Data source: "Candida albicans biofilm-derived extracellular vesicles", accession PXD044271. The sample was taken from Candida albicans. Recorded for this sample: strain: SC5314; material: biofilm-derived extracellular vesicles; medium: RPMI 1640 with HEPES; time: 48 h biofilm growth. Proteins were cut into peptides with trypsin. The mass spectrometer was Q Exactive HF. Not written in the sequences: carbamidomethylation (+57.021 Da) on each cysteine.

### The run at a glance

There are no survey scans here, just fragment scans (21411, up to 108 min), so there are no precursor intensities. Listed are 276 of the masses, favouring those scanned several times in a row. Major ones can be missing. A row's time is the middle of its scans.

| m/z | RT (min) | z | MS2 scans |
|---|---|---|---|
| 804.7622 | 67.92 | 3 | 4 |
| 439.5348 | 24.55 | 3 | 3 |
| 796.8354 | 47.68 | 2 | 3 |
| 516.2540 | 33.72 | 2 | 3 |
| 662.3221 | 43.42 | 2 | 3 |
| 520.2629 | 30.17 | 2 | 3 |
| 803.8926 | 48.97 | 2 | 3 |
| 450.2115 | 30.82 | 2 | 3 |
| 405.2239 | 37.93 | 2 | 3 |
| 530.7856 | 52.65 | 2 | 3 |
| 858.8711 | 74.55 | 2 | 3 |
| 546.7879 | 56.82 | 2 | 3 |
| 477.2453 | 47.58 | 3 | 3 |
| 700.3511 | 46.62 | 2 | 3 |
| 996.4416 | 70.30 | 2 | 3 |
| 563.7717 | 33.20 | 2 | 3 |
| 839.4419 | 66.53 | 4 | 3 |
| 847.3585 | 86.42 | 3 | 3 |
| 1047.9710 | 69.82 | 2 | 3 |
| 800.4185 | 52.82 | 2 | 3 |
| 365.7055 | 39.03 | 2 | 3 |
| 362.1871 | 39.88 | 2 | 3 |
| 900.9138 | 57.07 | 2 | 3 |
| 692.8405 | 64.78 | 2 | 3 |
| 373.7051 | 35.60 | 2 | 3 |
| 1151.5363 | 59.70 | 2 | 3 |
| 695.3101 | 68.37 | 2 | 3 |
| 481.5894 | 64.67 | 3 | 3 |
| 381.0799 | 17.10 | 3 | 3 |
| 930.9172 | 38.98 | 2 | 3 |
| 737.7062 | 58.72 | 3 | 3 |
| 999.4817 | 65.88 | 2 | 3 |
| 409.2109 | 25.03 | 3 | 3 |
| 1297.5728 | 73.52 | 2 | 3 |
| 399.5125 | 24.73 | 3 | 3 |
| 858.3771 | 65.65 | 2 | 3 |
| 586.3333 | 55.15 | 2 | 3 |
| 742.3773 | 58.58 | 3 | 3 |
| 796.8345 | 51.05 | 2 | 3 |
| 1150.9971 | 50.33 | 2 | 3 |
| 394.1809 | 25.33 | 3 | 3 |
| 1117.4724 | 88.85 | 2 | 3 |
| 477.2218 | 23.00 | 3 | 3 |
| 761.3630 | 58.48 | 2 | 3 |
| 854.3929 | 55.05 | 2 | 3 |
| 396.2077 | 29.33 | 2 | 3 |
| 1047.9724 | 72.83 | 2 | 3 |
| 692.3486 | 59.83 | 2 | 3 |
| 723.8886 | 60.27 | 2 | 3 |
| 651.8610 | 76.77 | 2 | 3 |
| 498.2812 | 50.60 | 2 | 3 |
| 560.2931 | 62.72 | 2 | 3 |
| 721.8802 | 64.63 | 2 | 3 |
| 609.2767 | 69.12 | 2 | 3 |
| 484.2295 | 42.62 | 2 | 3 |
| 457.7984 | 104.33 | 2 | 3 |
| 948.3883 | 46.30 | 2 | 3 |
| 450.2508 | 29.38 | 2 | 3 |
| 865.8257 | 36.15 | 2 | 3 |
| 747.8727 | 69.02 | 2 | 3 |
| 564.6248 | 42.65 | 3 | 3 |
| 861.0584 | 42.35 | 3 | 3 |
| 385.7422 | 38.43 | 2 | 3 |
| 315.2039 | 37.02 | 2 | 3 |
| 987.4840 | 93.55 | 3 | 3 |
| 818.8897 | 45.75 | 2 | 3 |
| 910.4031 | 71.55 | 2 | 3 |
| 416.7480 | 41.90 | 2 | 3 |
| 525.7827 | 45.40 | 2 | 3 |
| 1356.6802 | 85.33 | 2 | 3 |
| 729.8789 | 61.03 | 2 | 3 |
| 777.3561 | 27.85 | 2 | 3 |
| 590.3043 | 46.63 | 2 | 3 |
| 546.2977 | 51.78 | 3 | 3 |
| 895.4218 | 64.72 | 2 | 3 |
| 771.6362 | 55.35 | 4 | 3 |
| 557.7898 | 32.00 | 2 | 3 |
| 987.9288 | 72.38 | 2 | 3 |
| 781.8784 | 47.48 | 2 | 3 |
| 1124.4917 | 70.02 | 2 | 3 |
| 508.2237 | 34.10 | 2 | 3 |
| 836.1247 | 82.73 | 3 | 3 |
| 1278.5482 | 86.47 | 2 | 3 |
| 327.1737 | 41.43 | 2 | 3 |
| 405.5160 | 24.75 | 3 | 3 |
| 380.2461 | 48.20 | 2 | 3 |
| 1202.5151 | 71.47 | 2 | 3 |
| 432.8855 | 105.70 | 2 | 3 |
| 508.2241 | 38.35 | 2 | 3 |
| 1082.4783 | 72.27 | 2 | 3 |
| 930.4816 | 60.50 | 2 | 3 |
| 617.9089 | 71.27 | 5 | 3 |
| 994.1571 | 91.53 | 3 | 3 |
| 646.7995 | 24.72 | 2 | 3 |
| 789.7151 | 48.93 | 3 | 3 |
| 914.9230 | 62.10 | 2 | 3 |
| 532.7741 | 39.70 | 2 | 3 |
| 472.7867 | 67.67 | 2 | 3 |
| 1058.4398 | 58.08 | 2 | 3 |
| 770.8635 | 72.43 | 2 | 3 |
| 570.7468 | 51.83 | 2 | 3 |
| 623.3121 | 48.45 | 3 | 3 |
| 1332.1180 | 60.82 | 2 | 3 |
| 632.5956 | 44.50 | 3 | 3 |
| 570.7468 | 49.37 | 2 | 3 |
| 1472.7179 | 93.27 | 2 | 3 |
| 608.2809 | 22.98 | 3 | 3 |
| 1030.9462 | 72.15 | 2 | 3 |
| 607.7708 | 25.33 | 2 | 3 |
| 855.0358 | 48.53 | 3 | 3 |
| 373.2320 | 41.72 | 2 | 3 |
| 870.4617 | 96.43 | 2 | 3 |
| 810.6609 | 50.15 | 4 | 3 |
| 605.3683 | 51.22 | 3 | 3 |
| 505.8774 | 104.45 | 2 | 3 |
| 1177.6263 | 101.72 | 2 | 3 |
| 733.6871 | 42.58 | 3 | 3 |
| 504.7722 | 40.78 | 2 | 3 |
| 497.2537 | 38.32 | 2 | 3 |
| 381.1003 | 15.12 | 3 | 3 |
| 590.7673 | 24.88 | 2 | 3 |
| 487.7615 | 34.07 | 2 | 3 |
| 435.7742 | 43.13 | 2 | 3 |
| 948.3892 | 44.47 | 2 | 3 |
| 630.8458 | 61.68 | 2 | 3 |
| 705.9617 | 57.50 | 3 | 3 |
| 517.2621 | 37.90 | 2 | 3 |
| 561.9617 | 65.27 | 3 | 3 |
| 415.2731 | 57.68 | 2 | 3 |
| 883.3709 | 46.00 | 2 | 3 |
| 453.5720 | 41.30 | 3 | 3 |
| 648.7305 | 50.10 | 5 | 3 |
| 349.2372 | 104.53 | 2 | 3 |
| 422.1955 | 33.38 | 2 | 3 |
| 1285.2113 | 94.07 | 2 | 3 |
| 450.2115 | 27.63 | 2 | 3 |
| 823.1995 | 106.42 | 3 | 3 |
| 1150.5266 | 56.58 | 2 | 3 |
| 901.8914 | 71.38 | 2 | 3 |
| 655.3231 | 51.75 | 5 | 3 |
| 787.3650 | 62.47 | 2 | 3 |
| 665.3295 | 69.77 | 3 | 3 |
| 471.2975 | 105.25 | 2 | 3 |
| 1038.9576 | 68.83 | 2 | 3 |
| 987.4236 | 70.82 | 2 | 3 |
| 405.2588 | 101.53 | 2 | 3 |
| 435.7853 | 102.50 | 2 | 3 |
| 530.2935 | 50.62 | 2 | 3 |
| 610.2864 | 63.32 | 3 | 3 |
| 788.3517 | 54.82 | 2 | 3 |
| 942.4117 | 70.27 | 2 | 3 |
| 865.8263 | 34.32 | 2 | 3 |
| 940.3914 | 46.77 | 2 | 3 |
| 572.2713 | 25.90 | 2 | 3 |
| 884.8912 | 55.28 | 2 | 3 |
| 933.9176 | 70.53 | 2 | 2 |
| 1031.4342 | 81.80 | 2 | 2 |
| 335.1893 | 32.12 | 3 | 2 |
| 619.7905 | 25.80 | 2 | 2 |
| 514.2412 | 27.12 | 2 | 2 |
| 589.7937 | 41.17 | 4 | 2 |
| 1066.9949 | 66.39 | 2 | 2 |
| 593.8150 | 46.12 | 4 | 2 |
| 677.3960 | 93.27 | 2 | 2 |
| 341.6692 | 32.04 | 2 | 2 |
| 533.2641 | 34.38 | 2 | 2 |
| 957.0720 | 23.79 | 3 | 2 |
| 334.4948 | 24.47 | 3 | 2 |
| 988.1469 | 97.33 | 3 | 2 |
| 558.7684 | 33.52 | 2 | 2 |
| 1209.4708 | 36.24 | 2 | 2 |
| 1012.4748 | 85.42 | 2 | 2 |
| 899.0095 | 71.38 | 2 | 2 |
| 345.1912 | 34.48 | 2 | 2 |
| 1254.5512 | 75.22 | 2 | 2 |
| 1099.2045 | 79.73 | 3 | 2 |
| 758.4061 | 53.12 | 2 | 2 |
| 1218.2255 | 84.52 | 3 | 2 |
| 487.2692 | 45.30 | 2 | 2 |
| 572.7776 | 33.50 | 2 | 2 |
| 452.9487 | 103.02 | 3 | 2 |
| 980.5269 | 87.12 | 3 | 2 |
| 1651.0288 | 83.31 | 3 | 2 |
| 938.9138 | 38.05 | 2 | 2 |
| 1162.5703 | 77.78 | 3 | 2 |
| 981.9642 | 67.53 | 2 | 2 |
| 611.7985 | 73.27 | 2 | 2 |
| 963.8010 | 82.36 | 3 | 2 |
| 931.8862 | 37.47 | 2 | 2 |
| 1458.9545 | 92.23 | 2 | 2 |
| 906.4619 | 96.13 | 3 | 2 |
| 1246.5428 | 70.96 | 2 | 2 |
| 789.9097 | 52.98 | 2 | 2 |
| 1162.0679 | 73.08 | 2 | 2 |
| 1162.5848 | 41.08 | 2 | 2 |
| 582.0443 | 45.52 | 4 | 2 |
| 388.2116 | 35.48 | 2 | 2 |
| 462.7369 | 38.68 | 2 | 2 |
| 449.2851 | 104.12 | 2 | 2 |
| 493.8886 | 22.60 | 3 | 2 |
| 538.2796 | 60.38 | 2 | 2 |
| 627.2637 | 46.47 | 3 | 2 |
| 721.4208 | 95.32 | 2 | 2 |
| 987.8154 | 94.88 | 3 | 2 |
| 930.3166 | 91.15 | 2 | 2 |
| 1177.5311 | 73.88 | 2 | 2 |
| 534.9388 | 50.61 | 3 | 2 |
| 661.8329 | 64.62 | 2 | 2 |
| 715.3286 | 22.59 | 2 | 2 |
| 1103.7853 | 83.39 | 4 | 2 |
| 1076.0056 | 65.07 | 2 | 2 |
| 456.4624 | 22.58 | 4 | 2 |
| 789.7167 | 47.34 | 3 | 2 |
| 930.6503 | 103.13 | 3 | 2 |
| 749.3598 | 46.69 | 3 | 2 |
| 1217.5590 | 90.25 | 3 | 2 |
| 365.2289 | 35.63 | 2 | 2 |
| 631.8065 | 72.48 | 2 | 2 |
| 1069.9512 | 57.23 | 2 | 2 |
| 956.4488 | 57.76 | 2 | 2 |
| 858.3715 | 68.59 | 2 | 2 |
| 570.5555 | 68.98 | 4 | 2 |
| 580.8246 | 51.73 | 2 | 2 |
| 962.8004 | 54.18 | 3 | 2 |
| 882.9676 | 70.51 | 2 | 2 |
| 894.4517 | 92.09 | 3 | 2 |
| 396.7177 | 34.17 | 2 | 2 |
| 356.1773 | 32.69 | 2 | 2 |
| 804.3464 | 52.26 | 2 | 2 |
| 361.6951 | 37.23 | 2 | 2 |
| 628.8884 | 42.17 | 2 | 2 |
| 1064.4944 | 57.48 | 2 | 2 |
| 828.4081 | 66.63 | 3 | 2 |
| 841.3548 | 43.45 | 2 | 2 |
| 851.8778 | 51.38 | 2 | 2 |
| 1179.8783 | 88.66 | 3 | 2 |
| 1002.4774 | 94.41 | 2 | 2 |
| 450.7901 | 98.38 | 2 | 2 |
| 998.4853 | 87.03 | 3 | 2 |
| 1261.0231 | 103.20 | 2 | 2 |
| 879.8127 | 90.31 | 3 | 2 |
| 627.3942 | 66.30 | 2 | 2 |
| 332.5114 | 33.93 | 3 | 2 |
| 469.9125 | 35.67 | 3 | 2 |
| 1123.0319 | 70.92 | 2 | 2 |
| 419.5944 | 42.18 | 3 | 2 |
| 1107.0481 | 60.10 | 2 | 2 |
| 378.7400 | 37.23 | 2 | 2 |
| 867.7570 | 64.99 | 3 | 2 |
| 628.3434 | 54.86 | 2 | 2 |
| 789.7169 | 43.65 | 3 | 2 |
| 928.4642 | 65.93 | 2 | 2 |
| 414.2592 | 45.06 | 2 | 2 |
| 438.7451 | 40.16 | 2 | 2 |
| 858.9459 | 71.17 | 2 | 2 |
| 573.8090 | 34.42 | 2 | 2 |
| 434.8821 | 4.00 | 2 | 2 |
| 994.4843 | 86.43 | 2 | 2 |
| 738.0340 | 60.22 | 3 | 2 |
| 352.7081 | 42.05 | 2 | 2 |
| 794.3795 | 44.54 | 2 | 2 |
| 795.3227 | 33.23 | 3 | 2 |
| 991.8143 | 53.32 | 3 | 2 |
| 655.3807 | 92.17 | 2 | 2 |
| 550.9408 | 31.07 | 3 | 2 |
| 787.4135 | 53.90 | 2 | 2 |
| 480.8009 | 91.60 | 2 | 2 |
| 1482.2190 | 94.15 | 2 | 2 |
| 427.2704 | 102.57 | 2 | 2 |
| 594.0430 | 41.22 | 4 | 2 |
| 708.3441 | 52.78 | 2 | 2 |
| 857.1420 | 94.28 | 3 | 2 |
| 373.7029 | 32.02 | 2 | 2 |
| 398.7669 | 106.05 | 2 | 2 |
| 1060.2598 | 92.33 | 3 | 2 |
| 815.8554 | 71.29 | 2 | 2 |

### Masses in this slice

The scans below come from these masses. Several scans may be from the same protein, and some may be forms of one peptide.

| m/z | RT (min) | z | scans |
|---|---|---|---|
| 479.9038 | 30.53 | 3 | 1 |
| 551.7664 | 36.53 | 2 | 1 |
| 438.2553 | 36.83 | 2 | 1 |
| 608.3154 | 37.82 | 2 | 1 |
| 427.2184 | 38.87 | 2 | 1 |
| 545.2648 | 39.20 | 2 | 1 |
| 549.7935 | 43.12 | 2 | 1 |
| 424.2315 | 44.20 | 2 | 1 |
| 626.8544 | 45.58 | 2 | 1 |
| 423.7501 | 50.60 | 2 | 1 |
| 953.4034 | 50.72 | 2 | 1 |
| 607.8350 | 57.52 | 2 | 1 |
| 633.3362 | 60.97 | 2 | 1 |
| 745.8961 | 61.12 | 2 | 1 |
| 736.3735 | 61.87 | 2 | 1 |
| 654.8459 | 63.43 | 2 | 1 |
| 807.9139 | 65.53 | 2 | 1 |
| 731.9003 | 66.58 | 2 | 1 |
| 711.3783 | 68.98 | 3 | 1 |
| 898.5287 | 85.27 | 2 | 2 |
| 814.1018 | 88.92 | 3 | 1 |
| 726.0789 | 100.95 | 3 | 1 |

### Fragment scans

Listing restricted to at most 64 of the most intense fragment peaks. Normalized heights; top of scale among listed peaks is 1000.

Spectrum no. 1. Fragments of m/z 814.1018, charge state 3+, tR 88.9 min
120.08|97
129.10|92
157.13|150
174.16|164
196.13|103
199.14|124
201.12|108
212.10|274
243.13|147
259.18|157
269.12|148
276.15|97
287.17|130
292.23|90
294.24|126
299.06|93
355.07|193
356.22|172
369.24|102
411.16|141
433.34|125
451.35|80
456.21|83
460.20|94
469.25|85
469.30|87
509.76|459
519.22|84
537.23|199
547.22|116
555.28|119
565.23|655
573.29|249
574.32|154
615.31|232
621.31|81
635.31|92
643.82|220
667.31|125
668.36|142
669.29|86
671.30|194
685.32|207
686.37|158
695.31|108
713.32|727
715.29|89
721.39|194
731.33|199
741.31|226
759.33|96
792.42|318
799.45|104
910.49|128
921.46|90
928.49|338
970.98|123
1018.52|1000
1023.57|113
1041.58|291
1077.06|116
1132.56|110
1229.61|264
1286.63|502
Shortlist: {"LSGTDVIIELIGPNPEAFANIEK": "confident"}
Protein: Cip1p (CIP1, A0A1D8PPI6)
Interpreted peaks:
* 276.15 = y2 +EK
* 574.32 = y5 +ANI
* 721.39 = y6 +F
* 792.42 = y7 +A
* 921.46 = y8 +E
* 1018.52 = y9 +P
* 509.76 = y9^2
* 1132.56 = y10 +N
* 1229.61 = y11 +P
* 615.31 = y11^2
* 1286.63 = y12 +G
* 643.82 = y12^2
* 201.12 = b2 +LS
* 573.29 = b6
* 686.37 = b7 +I
* 799.45 = b8 +I
* 928.49 = b9 +E
* 1041.58 = b10 +L
* 129.10 = y1-18
* 635.31 = y12-17^2
* 456.21 = b5-18
* 555.28 = b6-18
* 668.36 = b7-18
* 910.49 = b9-18
* 1023.57 = b10-18
* 212.10 = internal PN
* 243.13 = internal IE
* 269.12 = internal GPN
* 356.22 = internal IIE
* 469.30 = internal IIEL
* 120.08 = immonium F

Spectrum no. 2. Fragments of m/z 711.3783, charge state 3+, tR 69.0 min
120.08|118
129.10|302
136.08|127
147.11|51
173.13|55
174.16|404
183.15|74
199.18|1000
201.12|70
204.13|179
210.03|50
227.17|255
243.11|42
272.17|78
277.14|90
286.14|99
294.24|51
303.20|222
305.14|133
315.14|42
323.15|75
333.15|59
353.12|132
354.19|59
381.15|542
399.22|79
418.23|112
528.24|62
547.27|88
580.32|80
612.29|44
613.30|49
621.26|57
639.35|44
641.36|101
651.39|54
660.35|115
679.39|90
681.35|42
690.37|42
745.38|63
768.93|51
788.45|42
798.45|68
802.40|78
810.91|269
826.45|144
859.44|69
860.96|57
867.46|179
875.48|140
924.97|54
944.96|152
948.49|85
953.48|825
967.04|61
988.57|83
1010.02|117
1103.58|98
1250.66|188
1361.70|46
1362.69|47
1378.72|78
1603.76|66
Shortlist: {"LIGDINQQFDISKLEDVGK": "confident"}
Protein: Cip1p (CIP1, A0A1D8PPI6)
Interpreted peaks:
* 147.11 = y1 +K
* 204.13 = y2 +G
* 303.20 = y3 +V
* 418.23 = y4 +D
* 547.27 = y5 +E
* 660.35 = y6 +L
* 788.45 = y7 +K
* 875.48 = y8 +S
* 988.57 = y9 +I
* 1103.58 = y10 +D
* 1250.66 = y11 +F
* 1378.72 = y12 +Q
* 810.91 = y14^2 +NQ
* 867.46 = y15^2 +I
* 924.97 = y16^2 +D
* 953.48 = y17^2 +G
* 1010.02 = y18^2 +I
* 227.17 = b2 +LI
* 399.22 = b4 +GD
* 129.10 = y1-18
* 1361.70 = y12-17
* 681.35 = y12-17^2
* 745.38 = y13-17^2
* 802.40 = y14-17^2
* 944.96 = y17-17^2
* 199.18 = a2
* 173.13 = internal IS-28
* 201.12 = internal IS
* 243.11 = internal NQ
* 286.14 = internal IGD
* 120.08 = immonium F

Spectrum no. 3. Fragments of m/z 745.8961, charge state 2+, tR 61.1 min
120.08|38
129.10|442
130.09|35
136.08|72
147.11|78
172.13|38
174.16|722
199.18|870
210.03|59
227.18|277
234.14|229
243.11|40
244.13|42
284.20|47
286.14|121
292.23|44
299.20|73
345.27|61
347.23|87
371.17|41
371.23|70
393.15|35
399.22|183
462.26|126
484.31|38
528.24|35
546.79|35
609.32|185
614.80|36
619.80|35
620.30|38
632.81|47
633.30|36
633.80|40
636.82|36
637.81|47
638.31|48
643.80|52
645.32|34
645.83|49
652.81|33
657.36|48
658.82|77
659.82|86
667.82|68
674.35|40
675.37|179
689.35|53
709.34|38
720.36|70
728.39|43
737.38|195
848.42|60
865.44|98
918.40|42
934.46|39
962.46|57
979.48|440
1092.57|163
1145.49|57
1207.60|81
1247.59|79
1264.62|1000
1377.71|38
Against scan 2, this peptide measures about 641.34 Da lighter. Shared peaks include that scan's b2, b4 and y1. Shifted by that mass: scan 2's y8 to 234.14 (y2 here), y9 to 347.23 (y3 here), y10 to 462.26 (y4 here), y11 to 609.32 (y5 here), y12 to 737.38 (y6 here).
Shortlist: {"LIGDINQQFDISK": "confident"}
Protein: Cip1p (CIP1, A0A1D8PPI6)
Interpreted peaks:
* 147.11 = y1 +K
* 234.14 = y2 +S
* 347.23 = y3 +I
* 462.26 = y4 +D
* 609.32 = y5 +F
* 737.38 = y6 +Q
* 865.44 = y7 +Q
* 979.48 = y8 +N
* 1092.57 = y9 +I
* 546.79 = y9^2
* 1207.60 = y10 +D
* 1264.62 = y11 +G
* 632.81 = y11^2
* 1377.71 = y12 +I
* 689.35 = y12^2
* 227.18 = b2 +LI
* 284.20 = b3 +G
* 399.22 = b4 +D
* 129.10 = y1-18
* 130.09 = y1-17
* 720.36 = y6-17
* 848.42 = y7-17
* 962.46 = y8-17
* 1247.59 = y11-17
* 199.18 = a2
* 371.23 = a4
* 243.11 = internal NQ
* 286.14 = internal IGD
* 371.17 = internal NQQ
* 120.08 = immonium F

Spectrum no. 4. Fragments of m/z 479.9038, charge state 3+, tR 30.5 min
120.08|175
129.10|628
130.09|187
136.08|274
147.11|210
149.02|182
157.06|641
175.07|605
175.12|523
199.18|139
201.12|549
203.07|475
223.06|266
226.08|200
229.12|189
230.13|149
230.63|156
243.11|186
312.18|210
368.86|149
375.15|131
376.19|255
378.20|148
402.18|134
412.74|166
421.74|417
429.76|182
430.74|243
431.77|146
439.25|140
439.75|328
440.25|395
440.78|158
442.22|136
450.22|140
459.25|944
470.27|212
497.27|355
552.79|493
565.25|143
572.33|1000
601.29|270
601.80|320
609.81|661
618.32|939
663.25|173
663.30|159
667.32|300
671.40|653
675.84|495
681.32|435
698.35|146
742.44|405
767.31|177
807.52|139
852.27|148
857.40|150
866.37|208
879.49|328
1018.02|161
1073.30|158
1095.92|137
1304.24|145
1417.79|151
Shortlist: {"SDNQNHAVIFHR": "confident"}
Protein: 1,3-beta-glucan synthase (GSC1, A0A1D8PCT0)
Interpreted peaks:
* 175.12 = y1 +R
* 312.18 = y2 +H
* 459.25 = y3 +F
* 230.13 = y3^2
* 572.33 = y4 +I
* 671.40 = y5 +V
* 742.44 = y6 +A
* 879.49 = y7 +H
* 440.25 = y7^2
* 497.27 = y8^2 +N
* 618.32 = y10^2 +NQ
* 675.84 = y11^2 +D
* 203.07 = b2 +SD
* 767.31 = b7
* 866.37 = b8 +V
* 442.22 = y3-17
* 552.79 = y9-17^2
* 609.81 = y10-17^2
* 667.32 = y11-17^2
* 375.15 = b7-18^2
* 175.07 = a2
* 243.11 = internal NQ
* 120.08 = immonium F

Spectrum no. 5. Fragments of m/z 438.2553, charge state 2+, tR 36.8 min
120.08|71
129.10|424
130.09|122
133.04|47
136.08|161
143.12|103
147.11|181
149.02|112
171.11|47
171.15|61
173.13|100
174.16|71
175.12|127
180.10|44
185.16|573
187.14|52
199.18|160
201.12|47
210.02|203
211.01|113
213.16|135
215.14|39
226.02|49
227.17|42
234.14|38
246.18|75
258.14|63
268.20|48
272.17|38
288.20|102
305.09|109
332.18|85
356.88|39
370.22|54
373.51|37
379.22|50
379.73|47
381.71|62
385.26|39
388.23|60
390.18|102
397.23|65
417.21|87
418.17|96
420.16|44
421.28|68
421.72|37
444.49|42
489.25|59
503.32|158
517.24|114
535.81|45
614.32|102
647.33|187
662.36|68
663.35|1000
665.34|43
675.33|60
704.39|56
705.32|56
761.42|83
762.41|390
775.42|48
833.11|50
Shortlist: {"IVCSGLVK": "probable"}
Protein: Arc1p (ARC1, A0A1D8PSC8)
Interpreted peaks:
* 147.11 = y1 +K
* 246.18 = y2 +V
* 503.32 = y5 +SGL
* 663.35 = y6 +C
* 332.18 = y6^2
* 762.41 = y7 +V
* 381.71 = y7^2
* 213.16 = b2 +IV
* 517.24 = b5 +CSG
* 129.10 = y1-18
* 130.09 = y1-17
* 185.16 = a2
* 489.25 = a5
* 143.12 = internal GL-28
* 171.11 = internal GL
* 258.14 = internal SGL
* 305.09 = internal CSG
* 418.17 = internal CSGL
* 133.04 = immonium C(cam)

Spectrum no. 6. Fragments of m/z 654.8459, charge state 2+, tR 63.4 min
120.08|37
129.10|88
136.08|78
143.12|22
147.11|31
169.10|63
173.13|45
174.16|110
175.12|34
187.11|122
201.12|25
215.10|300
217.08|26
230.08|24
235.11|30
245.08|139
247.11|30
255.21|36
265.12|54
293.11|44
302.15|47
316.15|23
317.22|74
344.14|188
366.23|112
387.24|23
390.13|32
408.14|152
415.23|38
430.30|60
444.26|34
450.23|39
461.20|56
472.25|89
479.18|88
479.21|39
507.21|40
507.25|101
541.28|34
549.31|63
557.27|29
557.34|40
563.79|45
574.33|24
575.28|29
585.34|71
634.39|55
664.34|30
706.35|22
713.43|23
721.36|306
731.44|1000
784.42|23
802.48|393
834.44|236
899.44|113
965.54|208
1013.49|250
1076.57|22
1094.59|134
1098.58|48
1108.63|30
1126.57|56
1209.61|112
Shortlist: {"VDEYAPGFLGIK": "confident"}
Protein: Cip1p (CIP1, A0A1D8PPI6)
Interpreted peaks:
* 147.11 = y1 +K
* 317.22 = y3 +GI
* 430.30 = y4 +L
* 634.39 = y6 +GF
* 731.44 = y7 +P
* 366.23 = y7^2
* 802.48 = y8 +A
* 965.54 = y9 +Y
* 1094.59 = y10 +E
* 1209.61 = y11 +D
* 215.10 = b2 +VD
* 344.14 = b3 +E
* 507.21 = b4 +Y
* 129.10 = y1-18
* 1076.57 = y10-18
* 187.11 = a2
* 316.15 = a3
* 479.21 = a4
* 169.10 = internal AP
* 217.08 = internal DE-28
* 235.11 = internal YA
* 245.08 = internal DE
* 265.12 = internal EY-28
* 293.11 = internal EY
* 302.15 = internal PGF
* 390.13 = internal DEY-18
* 408.14 = internal DEY
* 415.23 = internal PGFL
* 461.20 = internal EYAP
* 472.25 = internal PGFLG
* 479.18 = internal DEYA
* 585.34 = internal PGFLGI
* 120.08 = immonium F
* 136.08 = immonium Y

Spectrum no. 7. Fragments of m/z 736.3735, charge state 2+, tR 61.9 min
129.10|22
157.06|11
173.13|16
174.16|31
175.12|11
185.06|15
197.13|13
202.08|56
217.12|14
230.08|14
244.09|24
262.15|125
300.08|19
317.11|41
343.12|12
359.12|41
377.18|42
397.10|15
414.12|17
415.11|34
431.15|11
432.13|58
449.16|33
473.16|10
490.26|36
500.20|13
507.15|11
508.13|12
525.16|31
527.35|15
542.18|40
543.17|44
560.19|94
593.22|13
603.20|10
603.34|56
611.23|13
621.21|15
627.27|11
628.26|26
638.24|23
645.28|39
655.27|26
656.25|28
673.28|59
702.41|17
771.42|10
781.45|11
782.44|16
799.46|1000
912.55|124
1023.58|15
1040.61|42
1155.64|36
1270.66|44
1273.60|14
Shortlist: {"SNDDQIPVLLDSR": "confident"}
Protein: Aspartic endopeptidase (YPS7, Q5AH56)
Interpreted peaks:
* 175.12 = y1 +R
* 262.15 = y2 +S
* 377.18 = y3 +D
* 490.26 = y4 +L
* 603.34 = y5 +L
* 702.41 = y6 +V
* 799.46 = y7 +P
* 912.55 = y8 +I
* 1040.61 = y9 +Q
* 1155.64 = y10 +D
* 1270.66 = y11 +D
* 202.08 = b2 +SN
* 317.11 = b3 +D
* 432.13 = b4 +D
* 560.19 = b5 +Q
* 673.28 = b6 +I
* 781.45 = y7-18
* 782.44 = y7-17
* 1023.58 = y9-17
* 185.06 = b2-17
* 300.08 = b3-17
* 414.12 = b4-18
* 415.11 = b4-17
* 542.18 = b5-18
* 543.17 = b5-17
* 655.27 = b6-18
* 656.25 = b6-17
* 645.28 = a6
* 197.13 = internal PV
* 230.08 = internal ND
* 244.09 = internal DQ
* 359.12 = internal DDQ
* 473.16 = internal NDDQ

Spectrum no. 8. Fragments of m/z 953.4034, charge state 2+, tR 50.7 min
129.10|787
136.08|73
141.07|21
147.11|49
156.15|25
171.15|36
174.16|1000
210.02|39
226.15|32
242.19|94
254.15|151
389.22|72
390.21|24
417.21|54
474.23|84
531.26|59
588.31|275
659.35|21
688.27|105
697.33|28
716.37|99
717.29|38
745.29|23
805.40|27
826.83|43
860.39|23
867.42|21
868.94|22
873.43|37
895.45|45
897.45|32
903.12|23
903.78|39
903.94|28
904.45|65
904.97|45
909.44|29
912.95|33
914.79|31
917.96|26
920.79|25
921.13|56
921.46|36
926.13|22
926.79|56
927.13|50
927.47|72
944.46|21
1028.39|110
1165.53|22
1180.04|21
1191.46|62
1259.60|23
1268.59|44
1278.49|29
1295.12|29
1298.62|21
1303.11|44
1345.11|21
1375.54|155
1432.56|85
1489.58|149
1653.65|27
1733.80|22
Shortlist: unassigned

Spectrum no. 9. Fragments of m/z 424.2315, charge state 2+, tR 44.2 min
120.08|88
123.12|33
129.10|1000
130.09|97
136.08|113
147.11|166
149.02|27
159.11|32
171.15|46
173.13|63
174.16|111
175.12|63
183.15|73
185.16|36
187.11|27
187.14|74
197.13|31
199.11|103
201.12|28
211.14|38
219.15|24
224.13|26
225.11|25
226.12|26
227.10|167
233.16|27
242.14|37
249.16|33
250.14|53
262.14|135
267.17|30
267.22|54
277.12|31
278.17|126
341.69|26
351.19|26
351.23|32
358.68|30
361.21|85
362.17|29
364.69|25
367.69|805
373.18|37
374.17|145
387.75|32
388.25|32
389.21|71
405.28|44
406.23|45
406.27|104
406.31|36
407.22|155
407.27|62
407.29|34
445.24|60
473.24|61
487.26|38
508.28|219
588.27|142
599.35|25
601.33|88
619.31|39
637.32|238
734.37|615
Shortlist: {"IPEFVDK": "confident"}
Protein: valine--tRNA ligase (VAS1, A0A1D8PHR0)
Interpreted peaks:
* 147.11 = y1 +K
* 262.14 = y2 +D
* 361.21 = y3 +V
* 508.28 = y4 +F
* 637.32 = y5 +E
* 734.37 = y6 +P
* 367.69 = y6^2
* 211.14 = b2 +IP
* 129.10 = y1-18
* 130.09 = y1-17
* 619.31 = y5-18
* 358.68 = y6-18^2
* 183.15 = a2
* 199.11 = internal PE-28
* 227.10 = internal PE
* 277.12 = internal EF
* 362.17 = internal FVD
* 374.17 = internal PEF
* 473.24 = internal PEFV
* 588.27 = internal PEFVD
* 120.08 = immonium F

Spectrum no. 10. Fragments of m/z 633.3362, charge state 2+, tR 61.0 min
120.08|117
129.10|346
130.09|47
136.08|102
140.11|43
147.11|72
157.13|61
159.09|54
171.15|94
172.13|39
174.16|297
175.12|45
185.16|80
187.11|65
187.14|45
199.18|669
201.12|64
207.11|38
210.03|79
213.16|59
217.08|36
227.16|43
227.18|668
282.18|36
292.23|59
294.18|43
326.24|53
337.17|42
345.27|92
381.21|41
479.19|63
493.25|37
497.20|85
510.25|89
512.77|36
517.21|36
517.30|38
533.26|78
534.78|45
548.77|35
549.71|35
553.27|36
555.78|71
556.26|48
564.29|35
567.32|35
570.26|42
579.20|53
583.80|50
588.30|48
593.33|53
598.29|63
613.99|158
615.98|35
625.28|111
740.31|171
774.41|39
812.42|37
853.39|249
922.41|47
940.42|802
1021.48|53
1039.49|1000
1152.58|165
Shortlist: {"ILVSLDDESFK": "confident"}
Protein: valine--tRNA ligase (VAS1, A0A1D8PHR0)
Interpreted peaks:
* 147.11 = y1 +K
* 294.18 = y2 +F
* 381.21 = y3 +S
* 510.25 = y4 +E
* 625.28 = y5 +D
* 740.31 = y6 +D
* 853.39 = y7 +L
* 940.42 = y8 +S
* 1039.49 = y9 +V
* 1152.58 = y10 +L
* 227.18 = b2 +IL
* 326.24 = b3 +V
* 129.10 = y1-18
* 130.09 = y1-17
* 922.41 = y8-18
* 1021.48 = y9-18
* 199.18 = a2
* 185.16 = internal LV-28
* 187.11 = internal VS
* 201.12 = internal SL
* 213.16 = internal LV
* 217.08 = internal ES
* 120.08 = immonium F

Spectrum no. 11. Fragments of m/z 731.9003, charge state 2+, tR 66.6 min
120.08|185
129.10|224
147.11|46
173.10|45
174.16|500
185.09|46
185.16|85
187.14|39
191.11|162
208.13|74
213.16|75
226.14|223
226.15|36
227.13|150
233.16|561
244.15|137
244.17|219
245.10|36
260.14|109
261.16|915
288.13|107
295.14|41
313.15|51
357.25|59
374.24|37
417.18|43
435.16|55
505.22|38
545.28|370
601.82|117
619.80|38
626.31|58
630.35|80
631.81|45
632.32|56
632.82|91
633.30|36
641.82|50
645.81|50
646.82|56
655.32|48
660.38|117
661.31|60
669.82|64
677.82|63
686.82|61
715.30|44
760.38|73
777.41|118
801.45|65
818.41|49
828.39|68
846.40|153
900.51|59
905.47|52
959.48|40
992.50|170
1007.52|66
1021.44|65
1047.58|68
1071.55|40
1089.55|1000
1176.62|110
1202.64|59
Shortlist: {"LFIPSQFGTDIPK": "confident"}
Protein: Cip1p (CIP1, A0A1D8PPI6)
Interpreted peaks:
* 147.11 = y1 +K
* 244.17 = y2 +P
* 357.25 = y3 +I
* 630.35 = y6 +GTD
* 777.41 = y7 +F
* 905.47 = y8 +Q
* 992.50 = y9 +S
* 1089.55 = y10 +P
* 545.28 = y10^2
* 1202.64 = y11 +I
* 601.82 = y11^2
* 261.16 = b2 +LF
* 374.24 = b3 +I
* 129.10 = y1-18
* 226.15 = y2-18
* 760.38 = y7-17
* 1071.55 = y10-18
* 233.16 = a2
* 185.09 = internal PS
* 295.14 = internal PSQ-18
* 313.15 = internal PSQ
* 120.08 = immonium F
Another precursor seems to contribute: TWEFVELQNVAK (2+, m/z 732.38): b2 288.13, b3 417.18, y7 801.45, y8 900.51, y9 1047.58, y10 1176.62

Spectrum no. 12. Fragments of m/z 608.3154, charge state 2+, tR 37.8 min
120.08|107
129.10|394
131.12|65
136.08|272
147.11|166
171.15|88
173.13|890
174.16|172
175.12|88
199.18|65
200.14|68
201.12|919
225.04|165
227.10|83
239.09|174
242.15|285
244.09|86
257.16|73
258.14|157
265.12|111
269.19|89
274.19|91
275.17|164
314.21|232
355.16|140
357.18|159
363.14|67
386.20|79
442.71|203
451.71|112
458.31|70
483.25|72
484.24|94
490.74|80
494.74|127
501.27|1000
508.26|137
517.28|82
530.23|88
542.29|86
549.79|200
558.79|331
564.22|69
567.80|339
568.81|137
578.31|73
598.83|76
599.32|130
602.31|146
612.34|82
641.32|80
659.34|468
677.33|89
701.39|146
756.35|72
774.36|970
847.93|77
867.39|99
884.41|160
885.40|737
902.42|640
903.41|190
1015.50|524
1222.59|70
Shortlist: {"SLIQDGTPEQK": "confident"}
Protein: valine--tRNA ligase (VAS1, A0A1D8PHR0)
Interpreted peaks:
* 147.11 = y1 +K
* 275.17 = y2 +Q
* 501.27 = y4 +PE
* 602.31 = y5 +T
* 659.34 = y6 +G
* 774.36 = y7 +D
* 902.42 = y8 +Q
* 451.71 = y8^2
* 1015.50 = y9 +I
* 508.26 = y9^2
* 201.12 = b2 +SL
* 314.21 = b3 +I
* 129.10 = y1-18
* 257.16 = y2-18
* 258.14 = y2-17
* 386.20 = y3-18
* 483.25 = y4-18
* 484.24 = y4-17
* 641.32 = y6-18
* 756.35 = y7-18
* 884.41 = y8-18
* 885.40 = y8-17
* 442.71 = y8-18^2
* 173.13 = a2
* 227.10 = internal PE
* 242.15 = internal IQ
* 244.09 = internal QD
* 355.16 = internal PEQ
* 357.18 = internal IQD

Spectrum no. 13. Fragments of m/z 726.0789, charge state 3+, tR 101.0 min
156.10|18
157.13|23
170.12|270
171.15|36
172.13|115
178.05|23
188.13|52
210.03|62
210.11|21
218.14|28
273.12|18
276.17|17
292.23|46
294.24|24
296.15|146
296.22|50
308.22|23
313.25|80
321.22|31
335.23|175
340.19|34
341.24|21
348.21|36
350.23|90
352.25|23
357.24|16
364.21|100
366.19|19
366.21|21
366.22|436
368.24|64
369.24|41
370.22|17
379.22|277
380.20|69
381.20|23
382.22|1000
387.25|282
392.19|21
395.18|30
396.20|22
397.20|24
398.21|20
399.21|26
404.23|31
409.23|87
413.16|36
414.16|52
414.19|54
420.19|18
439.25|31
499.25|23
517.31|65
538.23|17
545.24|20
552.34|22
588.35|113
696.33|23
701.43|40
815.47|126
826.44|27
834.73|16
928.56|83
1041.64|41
Shortlist: {"ASNFYLPLEVIINLAIQTR via the M+1 peak": "probable"}
Protein: Aspartic endopeptidase (YPS7, Q5AH56)
Interpreted peaks:
* 276.17 = y2 +TR
* 404.23 = y3 +Q
* 517.31 = y4 +I
* 588.35 = y5 +A
* 701.43 = y6 +L
* 815.47 = y7 +N
* 928.56 = y8 +I
* 1041.64 = y9 +I
* 273.12 = b3 +ASN
* 420.19 = b4 +F
* 696.33 = b6 +YL
* 392.19 = a4

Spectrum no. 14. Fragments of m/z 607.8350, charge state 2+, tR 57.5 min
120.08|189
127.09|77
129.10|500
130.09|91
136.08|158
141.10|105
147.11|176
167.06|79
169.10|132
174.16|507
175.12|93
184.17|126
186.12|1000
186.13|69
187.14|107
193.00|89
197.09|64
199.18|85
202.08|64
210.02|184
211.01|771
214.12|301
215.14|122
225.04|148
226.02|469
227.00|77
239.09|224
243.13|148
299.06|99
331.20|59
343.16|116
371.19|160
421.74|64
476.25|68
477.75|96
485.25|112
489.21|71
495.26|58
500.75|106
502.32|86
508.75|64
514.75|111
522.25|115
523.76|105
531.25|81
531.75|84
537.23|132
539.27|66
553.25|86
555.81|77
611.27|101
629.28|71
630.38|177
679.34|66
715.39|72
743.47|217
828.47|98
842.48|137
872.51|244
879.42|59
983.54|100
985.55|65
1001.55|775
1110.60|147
Shortlist: {"NVEEIQELIK": "confident"}
Protein: D-arabinono-1,4-lactone oxidase (ALO1, O93852)
Interpreted peaks:
* 147.11 = y1 +K
* 502.32 = y4 +ELI
* 630.38 = y5 +Q
* 743.47 = y6 +I
* 872.51 = y7 +E
* 1001.55 = y8 +E
* 214.12 = b2 +NV
* 343.16 = b3 +E
* 129.10 = y1-18
* 130.09 = y1-17
* 983.54 = y8-18
* 197.09 = b2-17
* 186.12 = a2
* 371.19 = internal EIQ

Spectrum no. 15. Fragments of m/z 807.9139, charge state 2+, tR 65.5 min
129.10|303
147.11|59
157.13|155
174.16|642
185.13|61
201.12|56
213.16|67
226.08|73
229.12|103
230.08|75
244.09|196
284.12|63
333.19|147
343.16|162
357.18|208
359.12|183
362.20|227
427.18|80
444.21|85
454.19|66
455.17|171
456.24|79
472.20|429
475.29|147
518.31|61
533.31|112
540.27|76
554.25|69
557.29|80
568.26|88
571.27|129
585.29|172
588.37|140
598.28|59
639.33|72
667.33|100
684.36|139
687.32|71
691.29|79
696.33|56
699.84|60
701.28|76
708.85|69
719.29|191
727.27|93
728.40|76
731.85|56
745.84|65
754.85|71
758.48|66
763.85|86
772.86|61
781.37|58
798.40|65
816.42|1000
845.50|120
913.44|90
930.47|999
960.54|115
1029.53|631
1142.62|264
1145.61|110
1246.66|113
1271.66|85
Shortlist: {"LDNELVNPGESLWK via the M+1 peak": "confident"}
Protein: Cip1p (CIP1, A0A1D8PPI6)
Interpreted peaks:
* 147.11 = y1 +K
* 333.19 = y2 +W
* 533.31 = y4 +SL
* 816.42 = y7 +PGE
* 930.47 = y8 +N
* 1029.53 = y9 +V
* 1142.62 = y10 +L
* 1271.66 = y11 +E
* 229.12 = b2 +LD
* 343.16 = b3 +N
* 472.20 = b4 +E
* 585.29 = b5 +L
* 684.36 = b6 +V
* 798.40 = b7 +N
* 129.10 = y1-18
* 913.44 = y8-17
* 454.19 = b4-18
* 455.17 = b4-17
* 568.26 = b5-17
* 667.33 = b6-17
* 781.37 = b7-17
* 201.12 = a2
* 444.21 = a4
* 557.29 = a5
* 213.16 = internal LV
* 226.08 = internal NE-18
* 230.08 = internal DN
* 244.09 = internal NE
* 284.12 = internal PGE
* 357.18 = internal NEL
* 359.12 = internal DNE
* 456.24 = internal NELV

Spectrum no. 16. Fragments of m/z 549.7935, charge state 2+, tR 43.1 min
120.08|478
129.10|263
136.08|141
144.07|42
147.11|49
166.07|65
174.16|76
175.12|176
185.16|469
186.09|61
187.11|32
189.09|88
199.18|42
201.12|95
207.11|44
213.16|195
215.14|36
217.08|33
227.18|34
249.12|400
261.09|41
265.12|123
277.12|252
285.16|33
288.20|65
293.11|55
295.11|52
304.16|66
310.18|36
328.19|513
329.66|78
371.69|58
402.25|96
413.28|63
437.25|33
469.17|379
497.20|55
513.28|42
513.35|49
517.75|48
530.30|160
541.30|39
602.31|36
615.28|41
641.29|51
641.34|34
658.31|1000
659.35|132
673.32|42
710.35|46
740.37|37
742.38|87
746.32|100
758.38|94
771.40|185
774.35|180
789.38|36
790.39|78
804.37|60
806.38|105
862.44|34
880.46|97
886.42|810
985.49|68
Shortlist: {"LVDIPQEER": "confident"}
Protein: 1,3-beta-glucan synthase (GSC1, A0A1D8PCT0)
Interpreted peaks:
* 175.12 = y1 +R
* 304.16 = y2 +E
* 658.31 = y5 +PQE
* 329.66 = y5^2
* 771.40 = y6 +I
* 886.42 = y7 +D
* 985.49 = y8 +V
* 213.16 = b2 +LV
* 328.19 = b3 +D
* 641.29 = y5-17
* 310.18 = b3-18
* 185.16 = a2

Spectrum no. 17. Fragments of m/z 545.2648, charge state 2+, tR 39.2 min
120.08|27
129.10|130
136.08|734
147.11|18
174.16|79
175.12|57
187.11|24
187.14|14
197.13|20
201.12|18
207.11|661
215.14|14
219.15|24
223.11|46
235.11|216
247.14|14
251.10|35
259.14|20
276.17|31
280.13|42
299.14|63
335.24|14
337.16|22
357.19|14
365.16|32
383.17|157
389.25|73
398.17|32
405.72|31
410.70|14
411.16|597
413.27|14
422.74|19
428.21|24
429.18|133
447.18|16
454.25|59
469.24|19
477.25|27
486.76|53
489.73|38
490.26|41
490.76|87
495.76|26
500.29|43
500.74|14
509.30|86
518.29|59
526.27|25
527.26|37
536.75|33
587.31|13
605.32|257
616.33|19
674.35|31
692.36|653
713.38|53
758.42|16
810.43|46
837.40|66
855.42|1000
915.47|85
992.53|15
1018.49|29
Shortlist: {"AYYSSELTR": "confident"}
Protein: Aspartic endopeptidase (YPS7, Q5AH56)
Interpreted peaks:
* 175.12 = y1 +R
* 276.17 = y2 +T
* 389.25 = y3 +L
* 518.29 = y4 +E
* 605.32 = y5 +S
* 692.36 = y6 +S
* 855.42 = y7 +Y
* 428.21 = y7^2
* 1018.49 = y8 +Y
* 235.11 = b2 +AY
* 398.17 = b3 +Y
* 259.14 = y2-17
* 587.31 = y5-18
* 674.35 = y6-18
* 837.40 = y7-18
* 500.74 = y8-18^2
* 207.11 = a2
* 536.75 = parent-17^2
* 187.14 = internal LT-28
* 197.13 = internal LT-18
* 215.14 = internal LT
* 223.11 = internal YS-28
* 251.10 = internal YS
* 136.08 = immonium Y

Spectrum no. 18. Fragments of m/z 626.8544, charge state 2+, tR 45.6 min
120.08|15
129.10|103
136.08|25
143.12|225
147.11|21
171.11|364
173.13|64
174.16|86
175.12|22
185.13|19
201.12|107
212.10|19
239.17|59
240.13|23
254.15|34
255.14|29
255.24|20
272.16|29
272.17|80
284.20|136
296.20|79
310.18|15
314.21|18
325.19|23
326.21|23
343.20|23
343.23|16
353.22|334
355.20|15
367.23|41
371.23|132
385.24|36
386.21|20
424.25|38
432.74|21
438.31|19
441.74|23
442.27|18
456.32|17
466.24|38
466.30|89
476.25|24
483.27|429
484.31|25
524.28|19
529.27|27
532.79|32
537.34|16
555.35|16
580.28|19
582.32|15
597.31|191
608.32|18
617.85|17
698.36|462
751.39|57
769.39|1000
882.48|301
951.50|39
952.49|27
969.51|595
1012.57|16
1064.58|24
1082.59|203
Shortlist: {"AVLSIATNPNPR": "confident"}
Protein: Cip1p (CIP1, A0A1D8PPI6)
Interpreted peaks:
* 175.12 = y1 +R
* 272.17 = y2 +P
* 386.21 = y3 +N
* 483.27 = y4 +P
* 597.31 = y5 +N
* 698.36 = y6 +T
* 769.39 = y7 +A
* 882.48 = y8 +I
* 441.74 = y8^2
* 969.51 = y9 +S
* 1082.59 = y10 +L
* 171.11 = b2 +AV
* 284.20 = b3 +L
* 371.23 = b4 +S
* 484.31 = b5 +I
* 555.35 = b6 +A
* 255.14 = y2-17
* 466.24 = y4-17
* 580.28 = y5-17
* 751.39 = y7-18
* 432.74 = y8-18^2
* 951.50 = y9-18
* 952.49 = y9-17
* 476.25 = y9-18^2
* 1064.58 = y10-18
* 532.79 = y10-18^2
* 582.32 = y11-18^2
* 353.22 = b4-18
* 466.30 = b5-18
* 537.34 = b6-18
* 143.12 = a2
* 343.23 = a4
* 456.32 = a5
* 617.85 = parent-18^2
* 173.13 = internal LS-28
* 185.13 = internal IA
* 201.12 = internal LS
* 212.10 = internal NP
* 254.15 = internal SIA-18
* 272.16 = internal SIA
* 296.20 = internal LSI-18
* 314.21 = internal LSI
* 385.24 = internal LSIA

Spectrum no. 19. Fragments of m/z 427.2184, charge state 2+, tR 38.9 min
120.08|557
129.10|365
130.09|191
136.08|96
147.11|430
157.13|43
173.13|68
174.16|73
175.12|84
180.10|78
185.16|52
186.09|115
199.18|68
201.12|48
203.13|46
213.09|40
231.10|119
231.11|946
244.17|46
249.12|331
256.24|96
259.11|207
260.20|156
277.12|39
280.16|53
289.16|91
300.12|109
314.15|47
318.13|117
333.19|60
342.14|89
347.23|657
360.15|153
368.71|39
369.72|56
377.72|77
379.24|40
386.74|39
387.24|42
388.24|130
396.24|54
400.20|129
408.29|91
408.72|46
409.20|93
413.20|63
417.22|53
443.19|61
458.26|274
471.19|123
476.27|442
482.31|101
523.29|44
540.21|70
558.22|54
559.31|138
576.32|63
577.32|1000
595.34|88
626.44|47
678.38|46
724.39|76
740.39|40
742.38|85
Shortlist: {"EFTESLK": "confident"}
Protein: Cip1p (CIP1, A0A1D8PPI6)
Interpreted peaks:
* 147.11 = y1 +K
* 260.20 = y2 +L
* 347.23 = y3 +S
* 476.27 = y4 +E
* 577.32 = y5 +T
* 289.16 = y5^2
* 724.39 = y6 +F
* 277.12 = b2 +EF
* 129.10 = y1-18
* 130.09 = y1-17
* 458.26 = y4-18
* 559.31 = y5-18
* 280.16 = y5-18^2
* 259.11 = b2-18
* 360.15 = b3-18
* 249.12 = a2
* 173.13 = internal SL-28
* 201.12 = internal SL
* 213.09 = internal TE-18
* 231.10 = internal TE
* 300.12 = internal TES-18
* 318.13 = internal TES
* 120.08 = immonium F

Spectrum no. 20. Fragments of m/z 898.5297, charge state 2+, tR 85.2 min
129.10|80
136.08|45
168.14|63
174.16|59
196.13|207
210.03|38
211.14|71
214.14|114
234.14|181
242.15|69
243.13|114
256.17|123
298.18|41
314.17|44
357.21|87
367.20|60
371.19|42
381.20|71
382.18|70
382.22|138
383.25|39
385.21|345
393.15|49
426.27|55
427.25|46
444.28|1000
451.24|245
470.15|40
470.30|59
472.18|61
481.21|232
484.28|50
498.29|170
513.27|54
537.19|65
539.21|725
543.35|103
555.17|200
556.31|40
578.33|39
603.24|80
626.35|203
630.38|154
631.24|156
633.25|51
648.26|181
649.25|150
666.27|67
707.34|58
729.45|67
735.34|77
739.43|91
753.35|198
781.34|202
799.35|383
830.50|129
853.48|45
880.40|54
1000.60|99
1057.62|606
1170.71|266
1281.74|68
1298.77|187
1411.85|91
Shortlist: {"AAIEIQIGGLTVSVPISK": "confident"}
Protein: Aspartic endopeptidase (YPS7, Q5AH56)
Interpreted peaks:
* 234.14 = y2 +SK
* 444.28 = y4 +PI
* 543.35 = y5 +V
* 630.38 = y6 +S
* 729.45 = y7 +V
* 830.50 = y8 +T
* 1000.60 = y10 +GL
* 1057.62 = y11 +G
* 1170.71 = y12 +I
* 1298.77 = y13 +Q
* 1411.85 = y14 +I
* 256.17 = b3 +AAI
* 385.21 = b4 +E
* 498.29 = b5 +I
* 626.35 = b6 +Q
* 739.43 = b7 +I
* 853.48 = b9 +GG
* 129.10 = y1-18
* 426.27 = y4-18
* 427.25 = y4-17
* 1281.74 = y13-17
* 367.20 = b4-18
* 357.21 = a4
* 470.30 = a5
* 211.14 = internal PI
* 242.15 = internal IQ
* 243.13 = internal IE
* 298.18 = internal PIS
* 314.17 = internal AIE
* 371.19 = internal EIQ
* 484.28 = internal IEIQ

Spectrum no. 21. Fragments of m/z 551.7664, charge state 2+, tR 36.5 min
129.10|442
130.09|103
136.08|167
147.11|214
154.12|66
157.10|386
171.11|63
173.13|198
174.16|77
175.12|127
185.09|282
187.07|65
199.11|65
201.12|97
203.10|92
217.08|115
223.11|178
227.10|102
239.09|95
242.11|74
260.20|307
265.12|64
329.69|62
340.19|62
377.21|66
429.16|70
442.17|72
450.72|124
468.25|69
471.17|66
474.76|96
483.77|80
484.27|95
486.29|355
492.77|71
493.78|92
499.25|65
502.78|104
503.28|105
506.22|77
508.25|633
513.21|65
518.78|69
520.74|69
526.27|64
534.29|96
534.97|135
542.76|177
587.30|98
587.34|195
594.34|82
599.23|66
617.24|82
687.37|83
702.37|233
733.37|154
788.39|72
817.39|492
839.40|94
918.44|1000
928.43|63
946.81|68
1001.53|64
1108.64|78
Shortlist: {"SPTDDTPEIK": "confident"}
Protein: D-arabinono-1,4-lactone oxidase (ALO1, O93852)
Interpreted peaks:
* 147.11 = y1 +K
* 260.20 = y2 +I
* 486.29 = y4 +PE
* 587.34 = y5 +T
* 702.37 = y6 +D
* 817.39 = y7 +D
* 918.44 = y8 +T
* 508.25 = y9^2 +P
* 185.09 = b2 +SP
* 617.24 = b6
* 129.10 = y1-18
* 130.09 = y1-17
* 450.72 = y8-18^2
* 499.25 = y9-18^2
* 599.23 = b6-18
* 157.10 = a2
* 542.76 = parent-18^2
* 171.11 = internal PT-28
* 199.11 = internal PT
* 217.08 = internal TD
* 227.10 = internal PE
* 340.19 = internal PEI
* 429.16 = internal PTDD

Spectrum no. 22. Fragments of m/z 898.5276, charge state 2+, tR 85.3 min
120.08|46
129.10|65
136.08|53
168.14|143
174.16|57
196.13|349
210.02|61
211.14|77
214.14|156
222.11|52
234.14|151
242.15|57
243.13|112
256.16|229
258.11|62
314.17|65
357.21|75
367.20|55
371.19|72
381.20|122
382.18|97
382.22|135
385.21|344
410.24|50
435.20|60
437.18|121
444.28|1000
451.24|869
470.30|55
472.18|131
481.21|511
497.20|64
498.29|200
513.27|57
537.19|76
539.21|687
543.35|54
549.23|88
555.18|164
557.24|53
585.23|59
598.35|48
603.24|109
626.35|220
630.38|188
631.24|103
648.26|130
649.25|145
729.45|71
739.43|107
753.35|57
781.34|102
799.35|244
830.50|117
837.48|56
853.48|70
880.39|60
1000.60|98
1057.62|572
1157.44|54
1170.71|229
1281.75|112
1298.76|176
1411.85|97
Same precursor as scan 20 and at about the same time. The peaks in common include that scan's y6, y7, y8, y10, y11, y12, y13 and y14.
Shortlist: {"AAIEIQIGGLTVSVPISK": "confident"}
Protein: Aspartic endopeptidase (YPS7, Q5AH56)
Interpreted peaks:
* 234.14 = y2 +SK
* 444.28 = y4 +PI
* 543.35 = y5 +V
* 630.38 = y6 +S
* 729.45 = y7 +V
* 830.50 = y8 +T
* 1000.60 = y10 +GL
* 1057.62 = y11 +G
* 1170.71 = y12 +I
* 1298.76 = y13 +Q
* 1411.85 = y14 +I
* 256.16 = b3 +AAI
* 385.21 = b4 +E
* 498.29 = b5 +I
* 626.35 = b6 +Q
* 739.43 = b7 +I
* 853.48 = b9 +GG
* 129.10 = y1-18
* 1281.75 = y13-17
* 367.20 = b4-18
* 357.21 = a4
* 470.30 = a5
* 598.35 = a6
* 211.14 = internal PI
* 242.15 = internal IQ
* 243.13 = internal IE
* 314.17 = internal AIE
* 371.19 = internal EIQ

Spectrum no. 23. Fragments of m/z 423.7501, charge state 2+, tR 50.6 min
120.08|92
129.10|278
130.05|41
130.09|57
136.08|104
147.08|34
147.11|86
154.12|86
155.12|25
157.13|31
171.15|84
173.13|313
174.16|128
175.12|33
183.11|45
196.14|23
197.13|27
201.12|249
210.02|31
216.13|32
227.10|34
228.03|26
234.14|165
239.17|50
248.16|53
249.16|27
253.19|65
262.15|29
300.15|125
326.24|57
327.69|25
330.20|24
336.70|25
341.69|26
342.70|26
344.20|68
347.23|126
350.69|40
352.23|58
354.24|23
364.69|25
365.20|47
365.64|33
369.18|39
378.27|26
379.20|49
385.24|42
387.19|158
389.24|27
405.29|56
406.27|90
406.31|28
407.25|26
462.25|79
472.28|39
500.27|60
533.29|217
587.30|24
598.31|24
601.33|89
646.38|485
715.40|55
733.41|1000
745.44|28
Shortlist: {"ISLADISK": "confident"}
Protein: Arc1p (ARC1, A0A1D8PSC8)
Interpreted peaks:
* 147.11 = y1 +K
* 234.14 = y2 +S
* 347.23 = y3 +I
* 462.25 = y4 +D
* 533.29 = y5 +A
* 646.38 = y6 +L
* 733.41 = y7 +S
* 201.12 = b2 +IS
* 385.24 = b4 +LA
* 500.27 = b5 +D
* 129.10 = y1-18
* 130.09 = y1-17
* 216.13 = y2-18
* 330.20 = y3-17
* 715.40 = y7-18
* 183.11 = b2-18
* 173.13 = a2
* 472.28 = a5
* 300.15 = internal LAD
* 387.19 = internal SLAD

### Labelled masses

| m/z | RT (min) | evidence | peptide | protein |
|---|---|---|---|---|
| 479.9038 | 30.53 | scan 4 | SDNQNHAVIFHR | GSC1 |
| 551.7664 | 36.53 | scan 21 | SPTDDTPEIK | ALO1 |
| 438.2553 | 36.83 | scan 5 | IVCSGLVK | ARC1 |
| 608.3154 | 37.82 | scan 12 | SLIQDGTPEQK | VAS1 |
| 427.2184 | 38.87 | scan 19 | EFTESLK | CIP1 |
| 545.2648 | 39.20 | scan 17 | AYYSSELTR | YPS7 |
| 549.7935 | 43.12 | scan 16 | LVDIPQEER | GSC1 |
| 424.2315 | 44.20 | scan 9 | IPEFVDK | VAS1 |
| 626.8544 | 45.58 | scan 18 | AVLSIATNPNPR | CIP1 |
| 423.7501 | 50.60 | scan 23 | ISLADISK | ARC1 |
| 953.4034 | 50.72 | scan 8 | unknown | - |
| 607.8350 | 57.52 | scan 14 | NVEEIQELIK | ALO1 |
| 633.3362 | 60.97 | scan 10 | ILVSLDDESFK | VAS1 |
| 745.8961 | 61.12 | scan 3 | LIGDINQQFDISK | CIP1 |
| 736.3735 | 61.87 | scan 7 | SNDDQIPVLLDSR | YPS7 |
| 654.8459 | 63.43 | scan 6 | VDEYAPGFLGIK | CIP1 |
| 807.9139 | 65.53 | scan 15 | LDNELVNPGESLWK via the M+1 peak | CIP1 |
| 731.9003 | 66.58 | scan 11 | LFIPSQFGTDIPK | CIP1 |
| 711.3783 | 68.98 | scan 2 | LIGDINQQFDISKLEDVGK | CIP1 |
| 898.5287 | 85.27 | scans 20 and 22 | AAIEIQIGGLTVSVPISK | YPS7 |
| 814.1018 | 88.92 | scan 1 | LSGTDVIIELIGPNPEAFANIEK | CIP1 |
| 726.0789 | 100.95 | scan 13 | ASNFYLPLEVIINLAIQTR via the M+1 peak | YPS7 |

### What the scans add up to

- Scans 1, 2, 3, 6, 11, 15, 18 and 19: 8 peptides of Cip1p (CIP1, A0A1D8PPI6). These scans cover residues 71-93, 102-126, 173-203, 247-253 and 282-295 of its 299 residues.
- Scans 4 and 16: 2 peptides of 1,3-beta-glucan synthase (GSC1, A0A1D8PCT0). These scans cover residues 416-424 and 1086-1097 of its 1897 residues.
- Scans 5 and 23: 2 peptides of Arc1p (ARC1, A0A1D8PSC8). These scans cover residues 11-18 and 240-247 of its 369 residues.
- Scans 7, 13, 17, 20 and 22: 4 peptides of Aspartic endopeptidase (YPS7, Q5AH56). These scans cover residues 399-439 and 452-469 of its 701 residues.
- Scans 9, 10 and 12: 3 peptides of valine--tRNA ligase (VAS1, A0A1D8PHR0). These scans cover residues 133-139, 147-157 and 886-896 of its 1119 residues.
- Scans 14 and 21: 2 peptides of D-arabinono-1,4-lactone oxidase (ALO1, O93852). These scans cover residues 37-46 and 94-103 of its 557 residues.